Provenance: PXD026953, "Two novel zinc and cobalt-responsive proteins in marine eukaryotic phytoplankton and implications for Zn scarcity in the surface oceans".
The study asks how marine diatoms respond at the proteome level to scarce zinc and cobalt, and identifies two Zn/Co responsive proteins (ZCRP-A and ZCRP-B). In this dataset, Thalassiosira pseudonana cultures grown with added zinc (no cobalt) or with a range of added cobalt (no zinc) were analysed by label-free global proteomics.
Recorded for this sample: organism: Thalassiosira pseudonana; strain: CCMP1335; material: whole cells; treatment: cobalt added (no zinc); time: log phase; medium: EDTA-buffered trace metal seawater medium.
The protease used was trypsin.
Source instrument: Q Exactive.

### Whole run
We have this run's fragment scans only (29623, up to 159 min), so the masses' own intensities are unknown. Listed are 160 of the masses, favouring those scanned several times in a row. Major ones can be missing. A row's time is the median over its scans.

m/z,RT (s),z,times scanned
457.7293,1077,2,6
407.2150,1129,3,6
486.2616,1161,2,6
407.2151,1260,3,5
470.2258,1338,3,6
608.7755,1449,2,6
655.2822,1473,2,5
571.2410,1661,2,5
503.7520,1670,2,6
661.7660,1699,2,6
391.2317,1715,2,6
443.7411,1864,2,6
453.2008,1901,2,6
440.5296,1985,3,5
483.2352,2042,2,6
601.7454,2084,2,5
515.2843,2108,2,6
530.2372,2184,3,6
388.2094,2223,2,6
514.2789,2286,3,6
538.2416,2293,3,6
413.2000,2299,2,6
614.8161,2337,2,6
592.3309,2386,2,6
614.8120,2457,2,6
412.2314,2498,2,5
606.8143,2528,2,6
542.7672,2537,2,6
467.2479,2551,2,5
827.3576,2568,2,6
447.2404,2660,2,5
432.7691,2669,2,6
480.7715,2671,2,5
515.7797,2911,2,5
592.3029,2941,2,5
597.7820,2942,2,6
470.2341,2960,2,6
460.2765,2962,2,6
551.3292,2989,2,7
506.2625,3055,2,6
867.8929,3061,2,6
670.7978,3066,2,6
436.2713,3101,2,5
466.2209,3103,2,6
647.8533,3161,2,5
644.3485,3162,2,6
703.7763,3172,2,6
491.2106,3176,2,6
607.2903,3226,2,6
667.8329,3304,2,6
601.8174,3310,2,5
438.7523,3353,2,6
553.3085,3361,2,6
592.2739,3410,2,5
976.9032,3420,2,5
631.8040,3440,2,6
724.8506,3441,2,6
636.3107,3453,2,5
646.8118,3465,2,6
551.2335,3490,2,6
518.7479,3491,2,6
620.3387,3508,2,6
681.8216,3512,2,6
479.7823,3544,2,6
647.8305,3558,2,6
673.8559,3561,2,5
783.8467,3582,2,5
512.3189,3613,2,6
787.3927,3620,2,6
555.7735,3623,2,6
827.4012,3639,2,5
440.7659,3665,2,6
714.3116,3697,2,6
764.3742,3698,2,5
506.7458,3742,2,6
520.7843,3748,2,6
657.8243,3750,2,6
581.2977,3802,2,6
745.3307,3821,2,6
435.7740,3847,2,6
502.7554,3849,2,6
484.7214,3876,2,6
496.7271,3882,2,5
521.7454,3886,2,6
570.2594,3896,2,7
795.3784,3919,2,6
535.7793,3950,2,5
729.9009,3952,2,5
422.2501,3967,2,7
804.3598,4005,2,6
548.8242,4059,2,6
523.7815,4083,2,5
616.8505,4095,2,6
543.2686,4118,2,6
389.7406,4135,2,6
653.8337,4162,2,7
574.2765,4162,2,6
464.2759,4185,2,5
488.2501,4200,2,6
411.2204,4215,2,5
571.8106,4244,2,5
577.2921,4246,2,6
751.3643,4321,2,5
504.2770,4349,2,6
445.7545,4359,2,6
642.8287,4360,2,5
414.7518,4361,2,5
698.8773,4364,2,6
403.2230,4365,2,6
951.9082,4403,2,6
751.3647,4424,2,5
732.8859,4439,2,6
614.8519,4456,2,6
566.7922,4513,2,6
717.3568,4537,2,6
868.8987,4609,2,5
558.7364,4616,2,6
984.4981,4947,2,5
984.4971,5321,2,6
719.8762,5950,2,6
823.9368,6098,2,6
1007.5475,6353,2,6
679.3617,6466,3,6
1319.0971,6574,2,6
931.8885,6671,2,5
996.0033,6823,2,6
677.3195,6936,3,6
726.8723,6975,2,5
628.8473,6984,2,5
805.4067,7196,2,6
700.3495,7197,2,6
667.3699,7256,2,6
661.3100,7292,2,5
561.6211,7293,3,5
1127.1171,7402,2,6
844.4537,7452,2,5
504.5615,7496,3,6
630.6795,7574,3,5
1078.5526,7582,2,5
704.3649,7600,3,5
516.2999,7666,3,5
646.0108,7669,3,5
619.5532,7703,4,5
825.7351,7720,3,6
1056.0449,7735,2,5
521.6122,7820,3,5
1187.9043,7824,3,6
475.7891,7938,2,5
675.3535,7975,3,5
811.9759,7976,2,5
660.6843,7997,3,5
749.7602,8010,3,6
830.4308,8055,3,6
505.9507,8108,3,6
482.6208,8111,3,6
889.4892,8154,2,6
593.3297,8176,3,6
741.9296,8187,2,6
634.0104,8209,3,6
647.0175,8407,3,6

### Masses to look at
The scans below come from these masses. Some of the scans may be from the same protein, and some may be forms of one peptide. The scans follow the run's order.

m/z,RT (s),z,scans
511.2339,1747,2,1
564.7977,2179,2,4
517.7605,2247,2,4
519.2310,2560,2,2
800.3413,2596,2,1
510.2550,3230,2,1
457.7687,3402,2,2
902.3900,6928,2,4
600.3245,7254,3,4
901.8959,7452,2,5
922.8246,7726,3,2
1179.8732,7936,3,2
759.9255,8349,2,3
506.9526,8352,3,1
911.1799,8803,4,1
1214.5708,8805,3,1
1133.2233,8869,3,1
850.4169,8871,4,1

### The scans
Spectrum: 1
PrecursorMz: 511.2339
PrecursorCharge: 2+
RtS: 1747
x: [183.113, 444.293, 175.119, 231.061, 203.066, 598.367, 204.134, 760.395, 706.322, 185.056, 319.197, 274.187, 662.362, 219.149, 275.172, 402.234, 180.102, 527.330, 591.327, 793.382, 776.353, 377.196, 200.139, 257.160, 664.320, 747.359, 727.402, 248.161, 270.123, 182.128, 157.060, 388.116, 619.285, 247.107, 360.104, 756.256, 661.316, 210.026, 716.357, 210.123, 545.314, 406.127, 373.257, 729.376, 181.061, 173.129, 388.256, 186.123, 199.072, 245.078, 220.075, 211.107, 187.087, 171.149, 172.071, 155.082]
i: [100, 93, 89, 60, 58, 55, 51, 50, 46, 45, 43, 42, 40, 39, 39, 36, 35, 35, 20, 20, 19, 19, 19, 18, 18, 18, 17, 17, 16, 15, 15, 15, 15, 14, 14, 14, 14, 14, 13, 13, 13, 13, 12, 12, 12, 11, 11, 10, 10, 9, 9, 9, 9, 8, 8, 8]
Peak labels: y1 +R (175.119), y2 +V (274.187), y3 +V (373.257), y4 +A (444.293), y5 +M[+15.9949] (591.327), y6 +A (662.362), b2 +DD (231.061), b3 +E (360.104), y2-NH3 (257.160), y5-CH4SO (527.330), y6-CH4SO (598.367), a2 (203.066)
Assignment: DDEAM[+15.9949]AVVR, 0.99

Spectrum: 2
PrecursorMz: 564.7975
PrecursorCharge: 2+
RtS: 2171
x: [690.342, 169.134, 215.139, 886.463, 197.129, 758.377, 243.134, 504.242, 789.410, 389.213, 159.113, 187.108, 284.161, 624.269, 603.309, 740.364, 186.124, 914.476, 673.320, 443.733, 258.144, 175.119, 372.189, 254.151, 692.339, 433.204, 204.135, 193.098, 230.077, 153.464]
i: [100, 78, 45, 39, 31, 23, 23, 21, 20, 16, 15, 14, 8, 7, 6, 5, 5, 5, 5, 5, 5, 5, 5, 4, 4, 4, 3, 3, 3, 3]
Peak labels: y3 +NQK (389.213), y4 +D (504.242), y5 +V (603.309), y6 +S (690.342), y7 +V (789.410), y8 +P (886.463), y8(2+) (443.733), b2 +LE (243.134), y2-NH3 (258.144), y3-NH3 (372.189), y6-NH3 (673.320), a2 (215.139), internal-VS-CO (159.113), internal-PV-CO (169.134), internal-VS (187.108), internal-PV (197.129), internal-DN (230.077), internal-PVS (284.161)
Assignment: LEPVSVDNQK, 0.99

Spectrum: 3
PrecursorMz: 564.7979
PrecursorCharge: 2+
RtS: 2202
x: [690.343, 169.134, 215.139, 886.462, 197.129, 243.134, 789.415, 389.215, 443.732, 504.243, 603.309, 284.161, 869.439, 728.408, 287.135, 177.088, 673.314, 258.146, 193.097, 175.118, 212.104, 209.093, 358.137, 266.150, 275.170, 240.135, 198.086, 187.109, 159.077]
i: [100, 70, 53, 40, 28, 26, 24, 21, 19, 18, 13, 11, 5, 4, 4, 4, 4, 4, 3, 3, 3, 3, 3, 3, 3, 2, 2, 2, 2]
The same precursor as scan 2. Shared peaks include scan 2's b2, y3, y4, y5, y6, y7, y8 and y8(2+).
Peak labels: y2 +QK (275.170), y3 +N (389.215), y4 +D (504.243), y5 +V (603.309), y6 +S (690.343), y7 +V (789.415), y8 +P (886.462), y8(2+) (443.732), b2 +LE (243.134), y2-NH3 (258.146), y6-NH3 (673.314), y8-NH3 (869.439), a2 (215.139), internal-PV-CO (169.134), internal-VS (187.109), internal-PV (197.129), internal-PVS-H2O (266.150), internal-PVS (284.161), internal-DNQ (358.137)
Assignment: LEPVSVDNQK, 0.99

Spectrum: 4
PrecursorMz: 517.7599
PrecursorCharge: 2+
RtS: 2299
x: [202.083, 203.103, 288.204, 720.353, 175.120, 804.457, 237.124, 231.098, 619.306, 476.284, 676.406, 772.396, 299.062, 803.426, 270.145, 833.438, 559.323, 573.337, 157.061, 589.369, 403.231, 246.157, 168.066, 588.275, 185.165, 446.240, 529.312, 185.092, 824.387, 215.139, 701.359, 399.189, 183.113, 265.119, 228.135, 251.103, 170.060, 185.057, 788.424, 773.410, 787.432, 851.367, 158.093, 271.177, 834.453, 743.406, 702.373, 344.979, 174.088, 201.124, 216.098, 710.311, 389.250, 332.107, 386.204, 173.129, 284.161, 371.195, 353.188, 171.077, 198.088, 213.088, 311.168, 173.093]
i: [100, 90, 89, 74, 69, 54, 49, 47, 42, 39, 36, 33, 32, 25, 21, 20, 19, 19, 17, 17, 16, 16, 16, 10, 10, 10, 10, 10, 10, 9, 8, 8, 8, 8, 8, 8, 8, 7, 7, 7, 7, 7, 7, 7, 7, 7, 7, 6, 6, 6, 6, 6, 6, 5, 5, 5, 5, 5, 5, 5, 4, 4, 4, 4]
Peak labels: y1 +R (175.120), y2 +L (288.204), y3 +D (403.231), y5 +SE (619.306), y6 +T (720.353), y7 +I (833.438), b2 +SN (202.083), y1-NH3 (158.093), y2-NH3 (271.177), y3-NH3 (386.204), b2-NH3 (185.057), b4-NH3 (399.189), a2 (174.088), internal-SED (332.107)
Assignment: SNITSEDLR, 0.99

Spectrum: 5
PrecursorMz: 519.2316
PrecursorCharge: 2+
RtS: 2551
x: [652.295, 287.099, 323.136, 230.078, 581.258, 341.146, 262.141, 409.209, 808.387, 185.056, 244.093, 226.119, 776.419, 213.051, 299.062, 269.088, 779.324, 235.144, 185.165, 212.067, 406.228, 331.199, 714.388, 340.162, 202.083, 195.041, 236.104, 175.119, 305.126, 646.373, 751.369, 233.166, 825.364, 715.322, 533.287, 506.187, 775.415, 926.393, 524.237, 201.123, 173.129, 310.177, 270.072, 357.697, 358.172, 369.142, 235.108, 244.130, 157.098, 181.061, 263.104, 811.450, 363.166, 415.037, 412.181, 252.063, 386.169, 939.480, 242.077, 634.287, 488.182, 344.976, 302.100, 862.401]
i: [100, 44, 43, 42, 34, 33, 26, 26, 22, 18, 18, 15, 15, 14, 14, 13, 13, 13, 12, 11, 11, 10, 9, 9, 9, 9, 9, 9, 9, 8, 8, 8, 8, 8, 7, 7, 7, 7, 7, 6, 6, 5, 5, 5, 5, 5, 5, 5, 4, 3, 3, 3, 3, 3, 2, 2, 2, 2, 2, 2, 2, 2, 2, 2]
Peak labels: y2 +DK (262.141), y3 +F (409.209), y4 +D (524.237), y5 +G (581.258), y6 +A (652.295), y7 +V (751.369), y8 +G (808.387), b2 +DN (230.078), b3 +G (287.099), b4 +V (386.169), y2-H2O (244.130), y6-H2O (634.287), b2-H2O (212.067), b2-NH3 (213.051), b3-H2O (269.088), b3-NH3 (270.072), b4-NH3 (369.142), a2 (202.083), a4 (358.172), internal-GV (157.098), internal-DF-CO (235.108), internal-AGD (244.093), internal-DF (263.104)
Assignment: DNGVAGDFDK, 0.99

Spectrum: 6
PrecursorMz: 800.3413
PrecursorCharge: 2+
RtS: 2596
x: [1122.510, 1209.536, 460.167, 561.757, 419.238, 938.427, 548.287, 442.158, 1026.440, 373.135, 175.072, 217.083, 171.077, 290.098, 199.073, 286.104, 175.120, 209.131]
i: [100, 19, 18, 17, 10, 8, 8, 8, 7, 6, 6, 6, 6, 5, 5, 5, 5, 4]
Peak labels: y1 +R (175.120), y3 +PF (419.238), y4 +E (548.287), y8 (938.427), y10 +PS (1122.510), y10(2+) (561.757), y11 +S (1209.536), b2 +SS (175.072), b3 +D (290.098), b4-H2O (373.135), b5-H2O (460.167), internal-DT-H2O (199.073), internal-DT (217.083)
Assignment: SSDTSPSSTSDEPFR, 0.99

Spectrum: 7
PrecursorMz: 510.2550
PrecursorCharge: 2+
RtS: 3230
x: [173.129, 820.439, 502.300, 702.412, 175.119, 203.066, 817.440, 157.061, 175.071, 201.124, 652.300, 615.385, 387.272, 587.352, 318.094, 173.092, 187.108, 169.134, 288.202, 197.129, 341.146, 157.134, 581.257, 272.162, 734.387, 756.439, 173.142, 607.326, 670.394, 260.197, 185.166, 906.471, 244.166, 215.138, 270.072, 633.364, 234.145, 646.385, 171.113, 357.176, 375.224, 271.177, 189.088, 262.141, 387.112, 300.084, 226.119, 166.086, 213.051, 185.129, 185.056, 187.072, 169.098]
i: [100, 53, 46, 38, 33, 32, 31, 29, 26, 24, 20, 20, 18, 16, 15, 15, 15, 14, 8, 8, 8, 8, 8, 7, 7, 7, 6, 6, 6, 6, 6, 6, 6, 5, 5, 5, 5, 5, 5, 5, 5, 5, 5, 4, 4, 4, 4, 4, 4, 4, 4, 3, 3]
Peak labels: y1 +R (175.119), y2 +I (288.202), y3 +V (387.272), y4 +D (502.300), y5 +I (615.385), y6 +S (702.412), y7 +D (817.440), b2 +SD (203.066), b3 +D (318.094), y2-NH3 (271.177), b2-H2O (185.056), b3-H2O (300.084), b4-H2O (387.112), a2 (175.071)
Assignment: SDDSIDVIR, 0.99

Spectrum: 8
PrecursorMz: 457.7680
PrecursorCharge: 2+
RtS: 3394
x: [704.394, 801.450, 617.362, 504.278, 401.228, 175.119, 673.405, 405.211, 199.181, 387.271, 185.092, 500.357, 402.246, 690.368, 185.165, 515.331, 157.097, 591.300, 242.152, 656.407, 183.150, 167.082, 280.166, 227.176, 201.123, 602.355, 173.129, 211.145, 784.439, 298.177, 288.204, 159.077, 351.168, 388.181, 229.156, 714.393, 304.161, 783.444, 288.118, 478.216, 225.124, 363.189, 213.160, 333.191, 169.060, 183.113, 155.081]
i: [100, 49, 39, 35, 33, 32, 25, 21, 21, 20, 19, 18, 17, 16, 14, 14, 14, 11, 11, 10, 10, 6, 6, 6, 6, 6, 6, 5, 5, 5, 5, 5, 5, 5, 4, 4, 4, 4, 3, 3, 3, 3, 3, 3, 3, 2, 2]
Peak labels: y1 +R (175.119), y2 +E (304.161), y4 +SL (504.278), y5 +I (617.362), y6 +S (704.394), y7 +P (801.450), y7(2+) (401.228), b2 +IP (211.145), b3 +S (298.177), y7-H2O (783.444), b3-H2O (280.166), a2 (183.150), internal-PS-CO (157.097), internal-PS-H2O (167.082), internal-SI-CO (173.129), internal-SI-H2O (183.113), internal-PS (185.092), internal-SI (201.123)
Assignment: IPSISLER, 0.99

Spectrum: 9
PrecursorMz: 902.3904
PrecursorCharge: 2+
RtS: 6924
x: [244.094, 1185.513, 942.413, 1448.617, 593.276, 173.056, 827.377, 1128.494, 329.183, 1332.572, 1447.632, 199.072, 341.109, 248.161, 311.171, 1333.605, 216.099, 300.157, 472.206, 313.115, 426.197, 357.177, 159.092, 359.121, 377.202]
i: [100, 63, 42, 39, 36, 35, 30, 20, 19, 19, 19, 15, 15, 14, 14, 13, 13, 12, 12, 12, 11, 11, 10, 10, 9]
Peak labels: y2 +TK (248.161), y3 +E (377.202), y5 +SE (593.276), y7 +SF (827.377), y8 +D (942.413), y9 +W (1128.494), y10 +G (1185.513), y11 +F (1332.572), b2 +N[+0.9840]G (173.056), b3 +A (244.094), b4 +L (357.177), b5 +D (472.206), a3 (216.099), a4 (329.183), internal-ALD (300.157), W immonium (159.092)
Assignment: N[+0.9840]GALDFGWDSFSEETK, 0.98

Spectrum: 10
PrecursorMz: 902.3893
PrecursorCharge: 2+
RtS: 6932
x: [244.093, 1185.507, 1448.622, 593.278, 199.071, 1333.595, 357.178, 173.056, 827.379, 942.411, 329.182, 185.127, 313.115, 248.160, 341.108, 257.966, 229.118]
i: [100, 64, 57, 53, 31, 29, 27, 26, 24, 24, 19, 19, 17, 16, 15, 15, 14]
Same precursor as scan 9 and at about the same time. The peaks in common include scan 9's b2, b3, b4, y2, y5, y7, y8 and y10.
Peak labels: y2 +TK (248.160), y5 +SEE (593.278), y7 +SF (827.379), y8 +D (942.411), y10 +GW (1185.507), b2 +N[+0.9840]G (173.056), b3 +A (244.093), b4 +L (357.178), a4 (329.182), internal-AL (185.127), internal-LD (229.118)
Assignment: N[+0.9840]GALDFGWDSFSEETK, 0.98

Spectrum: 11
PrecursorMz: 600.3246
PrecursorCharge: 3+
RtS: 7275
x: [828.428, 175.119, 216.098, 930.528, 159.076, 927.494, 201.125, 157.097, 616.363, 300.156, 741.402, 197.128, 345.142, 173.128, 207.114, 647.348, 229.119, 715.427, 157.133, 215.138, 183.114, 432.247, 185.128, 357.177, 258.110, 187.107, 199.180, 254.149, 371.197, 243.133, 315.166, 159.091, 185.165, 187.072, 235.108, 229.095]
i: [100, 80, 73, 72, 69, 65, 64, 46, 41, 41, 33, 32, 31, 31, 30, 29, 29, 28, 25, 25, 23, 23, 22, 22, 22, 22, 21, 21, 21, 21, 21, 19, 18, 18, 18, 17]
Peak labels: -
Assignment: no peptide assigned

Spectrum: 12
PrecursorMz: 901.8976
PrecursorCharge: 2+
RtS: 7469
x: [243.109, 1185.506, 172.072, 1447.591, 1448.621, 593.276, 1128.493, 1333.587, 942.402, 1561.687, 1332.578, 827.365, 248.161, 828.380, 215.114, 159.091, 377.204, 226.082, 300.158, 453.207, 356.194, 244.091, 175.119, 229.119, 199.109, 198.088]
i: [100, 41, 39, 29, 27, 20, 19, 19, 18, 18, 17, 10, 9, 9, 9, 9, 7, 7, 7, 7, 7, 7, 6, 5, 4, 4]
Against scan 10, the neutral mass is about 0.98 Da lighter. Recurring here: scan 10's y2, y5, y8 and y10. Moved by the same mass: that scan's b2 to 172.072, b3 to 243.109, b4 to 356.194.
Peak labels: y2 +TK (248.161), y3 +E (377.204), y5 +SE (593.276), y8 +DSF (942.402), y9 +W (1128.493), y10 +G (1185.506), y11 +F (1332.578), y12 +D (1447.591), b2 +NG (172.072), b3 +A (243.109), b4 +L (356.194), b3-NH3 (226.082), b5-H2O (453.207), a3 (215.114), internal-LD (229.119), internal-ALD (300.158), W immonium (159.091), y11 iso1 (1333.587)
Assignment: NGALDFGWDSFSEETK, 0.99

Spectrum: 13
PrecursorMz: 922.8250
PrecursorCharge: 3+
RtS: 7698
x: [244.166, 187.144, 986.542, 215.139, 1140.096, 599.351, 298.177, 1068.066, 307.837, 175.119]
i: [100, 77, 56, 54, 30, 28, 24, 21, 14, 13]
Peak labels: y2 +PK (244.166), y18(2+) (986.542), y19(2+) +Y (1068.066), y21(2+) +GS (1140.096), b2 +TL (215.139), b3-H2O (298.177), a2 (187.144)
Assignment: TLTATGSYPVGALEQ[+0.9840]YRPTLM[+15.9949]VGVPK, 0.45

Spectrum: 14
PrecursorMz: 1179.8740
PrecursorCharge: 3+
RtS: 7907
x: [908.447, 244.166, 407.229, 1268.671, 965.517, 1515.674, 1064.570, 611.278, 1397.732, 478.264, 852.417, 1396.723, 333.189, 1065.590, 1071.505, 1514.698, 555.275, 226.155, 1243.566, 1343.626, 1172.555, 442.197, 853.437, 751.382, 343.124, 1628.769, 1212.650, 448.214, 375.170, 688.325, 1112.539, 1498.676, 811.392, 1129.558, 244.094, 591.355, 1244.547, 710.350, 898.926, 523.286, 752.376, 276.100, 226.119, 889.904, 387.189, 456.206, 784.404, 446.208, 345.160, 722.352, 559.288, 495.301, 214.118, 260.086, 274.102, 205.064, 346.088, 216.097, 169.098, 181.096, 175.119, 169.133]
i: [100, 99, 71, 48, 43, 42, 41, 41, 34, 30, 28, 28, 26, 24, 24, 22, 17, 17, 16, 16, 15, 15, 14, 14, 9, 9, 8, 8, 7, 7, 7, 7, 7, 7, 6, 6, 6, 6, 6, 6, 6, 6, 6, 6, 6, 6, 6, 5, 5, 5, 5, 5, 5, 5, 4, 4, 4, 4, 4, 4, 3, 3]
Peak labels: y2 +PK (244.166), y3 +Y (407.229), y4 +A (478.264), y5 +I (591.355), y6 +C[+57.0215] (751.382), y7 +T (852.417), y8 +L (965.517), y9 +V (1064.570), y11 +GF (1268.671), y13 +GA (1396.723), b7 (688.325), y2-H2O (226.155), b2-H2O (169.098), b5-H2O (442.197), b6-H2O (555.275), b12-H2O (1243.566), b12-NH3 (1244.547), internal-M[+15.9949]G (205.064), internal-QS (216.097), internal-DQ (244.094), internal-SDG (260.086), internal-DGT (274.102), internal-QM[+15.9949] (276.100), internal-C[+57.0215]IA (345.160), internal-DDD (346.088), internal-LTC[+57.0215] (375.170), internal-DGTI (387.189), internal-TC[+57.0215]IA (446.208), y13 iso1 (1397.732)
Assignment: VSDGTIDQSEQTFLDDDQM[+15.9949]GAGFVLTC[+57.0215]IAYPK, 0.90

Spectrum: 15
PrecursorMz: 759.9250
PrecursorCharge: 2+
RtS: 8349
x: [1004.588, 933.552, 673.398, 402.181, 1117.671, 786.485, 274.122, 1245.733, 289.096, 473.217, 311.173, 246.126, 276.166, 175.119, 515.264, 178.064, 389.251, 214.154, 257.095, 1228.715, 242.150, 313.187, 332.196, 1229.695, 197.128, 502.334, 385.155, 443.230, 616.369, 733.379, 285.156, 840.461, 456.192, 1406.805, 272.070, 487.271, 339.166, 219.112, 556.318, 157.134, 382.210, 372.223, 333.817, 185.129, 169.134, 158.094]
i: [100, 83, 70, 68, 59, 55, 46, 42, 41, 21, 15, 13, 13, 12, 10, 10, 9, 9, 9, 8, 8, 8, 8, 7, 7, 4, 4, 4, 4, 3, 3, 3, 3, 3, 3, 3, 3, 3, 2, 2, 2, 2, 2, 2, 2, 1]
Peak labels: y1 +R (175.119), y2 +T (276.166), y3 +I (389.251), y4 +I (502.334), y6 +GN (673.398), y7 +L (786.485), y8 +F (933.552), y9 +A (1004.588), y10 +L (1117.671), y11 +Q (1245.733), b2 +IC[+57.0215] (274.122), b3 +Q (402.181), b4 +L (515.264), y1-NH3 (158.094), y3-NH3 (372.223), y11-NH3 (1228.715), b3-NH3 (385.155), a2 (246.126), a4 (487.271), internal-LA-CO (157.134), internal-LA (185.129), internal-QL-CO (214.154), internal-AF (219.112), internal-QL (242.150), internal-LGN (285.156), internal-C[+57.0215]Q (289.096), internal-QLA (313.187), internal-LAF (332.196), internal-C[+57.0215]QLA (473.217)
Assignment: IC[+57.0215]QLAFLGNIITR, 0.99

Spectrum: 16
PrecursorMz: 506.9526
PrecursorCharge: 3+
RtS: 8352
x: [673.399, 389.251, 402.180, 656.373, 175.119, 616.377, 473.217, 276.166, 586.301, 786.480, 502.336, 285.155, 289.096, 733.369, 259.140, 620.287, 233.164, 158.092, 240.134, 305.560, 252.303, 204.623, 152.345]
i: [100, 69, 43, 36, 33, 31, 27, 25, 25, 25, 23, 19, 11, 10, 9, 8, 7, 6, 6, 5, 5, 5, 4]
The same neutral mass as scan 15, in a different charge state and at about the same time. The peaks in common include scan 15's b3, y1, y2, y3, y4, y6 and y7.
Peak labels: y1 +R (175.119), y2 +T (276.166), y3 +I (389.251), y4 +I (502.336), y5 +N (616.377), y6 +G (673.399), y7 +L (786.480), b3 +IC[+57.0215]Q (402.180), b5 +LA (586.301), b6 +F (733.369), y1-NH3 (158.092), y2-NH3 (259.140), y6-NH3 (656.373), internal-LGN (285.155), internal-C[+57.0215]Q (289.096), internal-C[+57.0215]QLA (473.217)
Assignment: IC[+57.0215]QLAFLGNIITR, 0.99

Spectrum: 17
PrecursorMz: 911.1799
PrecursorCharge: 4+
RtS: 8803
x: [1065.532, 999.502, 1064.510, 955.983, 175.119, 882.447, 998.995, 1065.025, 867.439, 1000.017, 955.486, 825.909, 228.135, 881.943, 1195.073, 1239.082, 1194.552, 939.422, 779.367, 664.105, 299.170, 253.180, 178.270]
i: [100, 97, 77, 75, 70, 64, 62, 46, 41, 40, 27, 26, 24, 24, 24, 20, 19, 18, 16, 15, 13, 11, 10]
Peak labels: y1 +R (175.119), y7 (867.439), y15(2+) (881.943), y16(2+) +F (955.486), y17(2+) +S (998.995), y18(2+) +M (1064.510), b2 +IN (228.135), b3 +A (299.170), b9 (939.422), y15(2+) iso1 (882.447), y16(2+) iso1 (955.983), y17(2+) iso1 (999.502)
Assignment: INAFDASYGVESC[+57.0215]VMSFITNRPANEPGFYLDR via the M+1 peak, 0.75 / INAFDASYGVESC[+57.0215]VMSFITN[+0.9840]RPANEPGFYLDR, 0.05 / INAFDASYGVESC[+57.0215]VMSFITNRPAN[+0.9840]EPGFYLDR, 0.05
A deamidated peptide is hard to tell from a heavier isotope of the unmodified one.

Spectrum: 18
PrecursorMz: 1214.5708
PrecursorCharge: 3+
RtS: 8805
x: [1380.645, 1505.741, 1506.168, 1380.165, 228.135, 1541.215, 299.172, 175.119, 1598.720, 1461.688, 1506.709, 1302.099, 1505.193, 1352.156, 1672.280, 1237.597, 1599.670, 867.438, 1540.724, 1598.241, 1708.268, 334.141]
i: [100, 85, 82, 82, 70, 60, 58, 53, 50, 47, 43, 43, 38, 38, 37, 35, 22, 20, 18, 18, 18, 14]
Peak labels: y1 +R (175.119), y7 (867.438), y21(2+) (1237.597), y22(2+) +E (1302.099), y24(2+) +GV (1380.165), y25(2+) +Y (1461.688), y26(2+) +S (1505.193), y27(2+) +A (1540.724), y28(2+) +D (1598.241), b2 +IN (228.135), b3 +A (299.172), internal-AFD (334.141), y27(2+) iso1 (1541.215)
Assignment: INAFDASYGVESC[+57.0215]VMSFITNRPANEPGFYLDR via the M+1 peak, 0.90

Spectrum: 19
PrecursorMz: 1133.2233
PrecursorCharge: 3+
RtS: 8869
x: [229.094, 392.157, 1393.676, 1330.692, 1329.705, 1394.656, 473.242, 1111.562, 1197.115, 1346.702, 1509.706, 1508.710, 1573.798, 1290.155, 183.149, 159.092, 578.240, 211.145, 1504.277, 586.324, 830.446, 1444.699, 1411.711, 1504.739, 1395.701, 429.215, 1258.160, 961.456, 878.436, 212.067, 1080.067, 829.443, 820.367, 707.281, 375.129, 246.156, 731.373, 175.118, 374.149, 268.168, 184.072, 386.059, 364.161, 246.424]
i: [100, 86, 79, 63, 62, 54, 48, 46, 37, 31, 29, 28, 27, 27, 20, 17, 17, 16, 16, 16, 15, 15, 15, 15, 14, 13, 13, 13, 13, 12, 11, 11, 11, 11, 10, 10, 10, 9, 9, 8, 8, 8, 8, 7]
Peak labels: y1 +R (175.118), y2 +A (246.156), y6 (731.373), y7 +F (878.436), y12 (1393.676), y13 +D (1508.710), y19(2+) (1111.562), b2 +NN (229.094), b3 +Y (392.157), b4 +W (578.240), b5 +E (707.281), b6 +L (820.367), b2-NH3 (212.067), b3-H2O (374.149), b3-NH3 (375.129), a3 (364.161), internal-LP-CO (183.149), internal-LP (211.145), internal-GLP (268.168), internal-WEL (429.215), internal-PLFD (473.242), internal-PLFDI (586.324), W immonium (159.092), y13 iso1 (1509.706)
Assignment: NNYWELWGLPLFDIKDPATVM[+15.9949]FELNEAR, 0.90

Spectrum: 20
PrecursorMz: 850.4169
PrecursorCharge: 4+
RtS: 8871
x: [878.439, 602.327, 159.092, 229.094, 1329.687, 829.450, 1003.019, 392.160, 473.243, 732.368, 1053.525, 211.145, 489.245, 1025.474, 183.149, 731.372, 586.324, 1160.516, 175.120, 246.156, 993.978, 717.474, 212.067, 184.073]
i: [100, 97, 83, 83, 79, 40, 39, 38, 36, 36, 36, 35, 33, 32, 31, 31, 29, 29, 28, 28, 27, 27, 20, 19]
Peak labels: y1 +R (175.120), y2 +A (246.156), y4 +NE (489.245), y5 +L (602.327), y6 +E (731.372), y7 +F (878.439), y8 +M[+15.9949] (1025.474), b2 +NN (229.094), b3 +Y (392.160), y12-CH4SO (1329.687), b2-NH3 (212.067), internal-LP-CO (183.149), internal-LP (211.145), internal-PLFD (473.243), internal-PLFDI (586.324), W immonium (159.092)
Assignment: NNYWELWGLPLFDIKDPATVM[+15.9949]FELNEAR via the M+1 peak, 0.90

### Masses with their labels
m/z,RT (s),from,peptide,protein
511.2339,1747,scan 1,DDEAM[+15.9949]AVVR,Transporter (B8BQF2)
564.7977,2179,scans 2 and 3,LEPVSVDNQK,PsbP C-terminal domain-containing protein (B8BVA7)
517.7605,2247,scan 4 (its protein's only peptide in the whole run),SNITSEDLR,Glucose-6-phosphate 1-dehydrogenase (B8C3E7) (rests on one peptide)
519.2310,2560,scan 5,DNGVAGDFDK,ACS1
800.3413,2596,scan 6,SSDTSPSSTSDEPFR,UMP-CMP kinase (B8BVT3)
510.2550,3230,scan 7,SDDSIDVIR,UMP-CMP kinase (B8BVT3)
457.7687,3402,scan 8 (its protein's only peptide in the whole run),IPSISLER,Uncharacterized protein (B8C3G5) (rests on one peptide)
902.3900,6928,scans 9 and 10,N[+0.9840]GALDFGWDSFSEETK,Lhcf5
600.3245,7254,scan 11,no label,-
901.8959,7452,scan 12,NGALDFGWDSFSEETK,Lhcf5
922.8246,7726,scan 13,TLTATGSYPVGALEQ[+0.9840]YRPTLM[+15.9949]VGVPK (only a guess),"ACS1, if the peptide is right"
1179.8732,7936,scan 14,VSDGTIDQSEQTFLDDDQM[+15.9949]GAGFVLTC[+57.0215]IAYPK,petF
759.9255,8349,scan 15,IC[+57.0215]QLAFLGNIITR,Lhcf5
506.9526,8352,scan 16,IC[+57.0215]QLAFLGNIITR,Lhcf5
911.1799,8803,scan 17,INAFDASYGVESC[+57.0215]VMSFITNRPANEPGFYLDR via the M+1 peak (uncertain),rbcS
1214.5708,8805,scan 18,INAFDASYGVESC[+57.0215]VMSFITNRPANEPGFYLDR via the M+1 peak,rbcS
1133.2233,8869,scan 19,NNYWELWGLPLFDIKDPATVM[+15.9949]FELNEAR,rbcS
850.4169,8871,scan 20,NNYWELWGLPLFDIKDPATVM[+15.9949]FELNEAR via the M+1 peak,rbcS

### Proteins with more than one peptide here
- Scans 6 and 7: 2 peptides of UMP-CMP kinase (THAPSDRAFT_2946, B8BVT3, Thalassiosira pseudonana). These scans cover residues 41-55 and 191-199 of its 244 residues.
- Scans 9, 10, 12, 15 and 16: 2 peptides of Fucoxanthin chlorophyll a/c protein 5 (Lhcf5, B8CEV5, Thalassiosira pseudonana). These scans cover residues 72-84 and 148-163 of its 200 residues.
- Scans 17, 18, 19 and 20: 2 peptides of Multifunctional fusion protein (rbcS, A0A8F0WFD7, Thalassiosira pseudonana). These scans cover residues 46-73 and 83-114 of its 140 residues.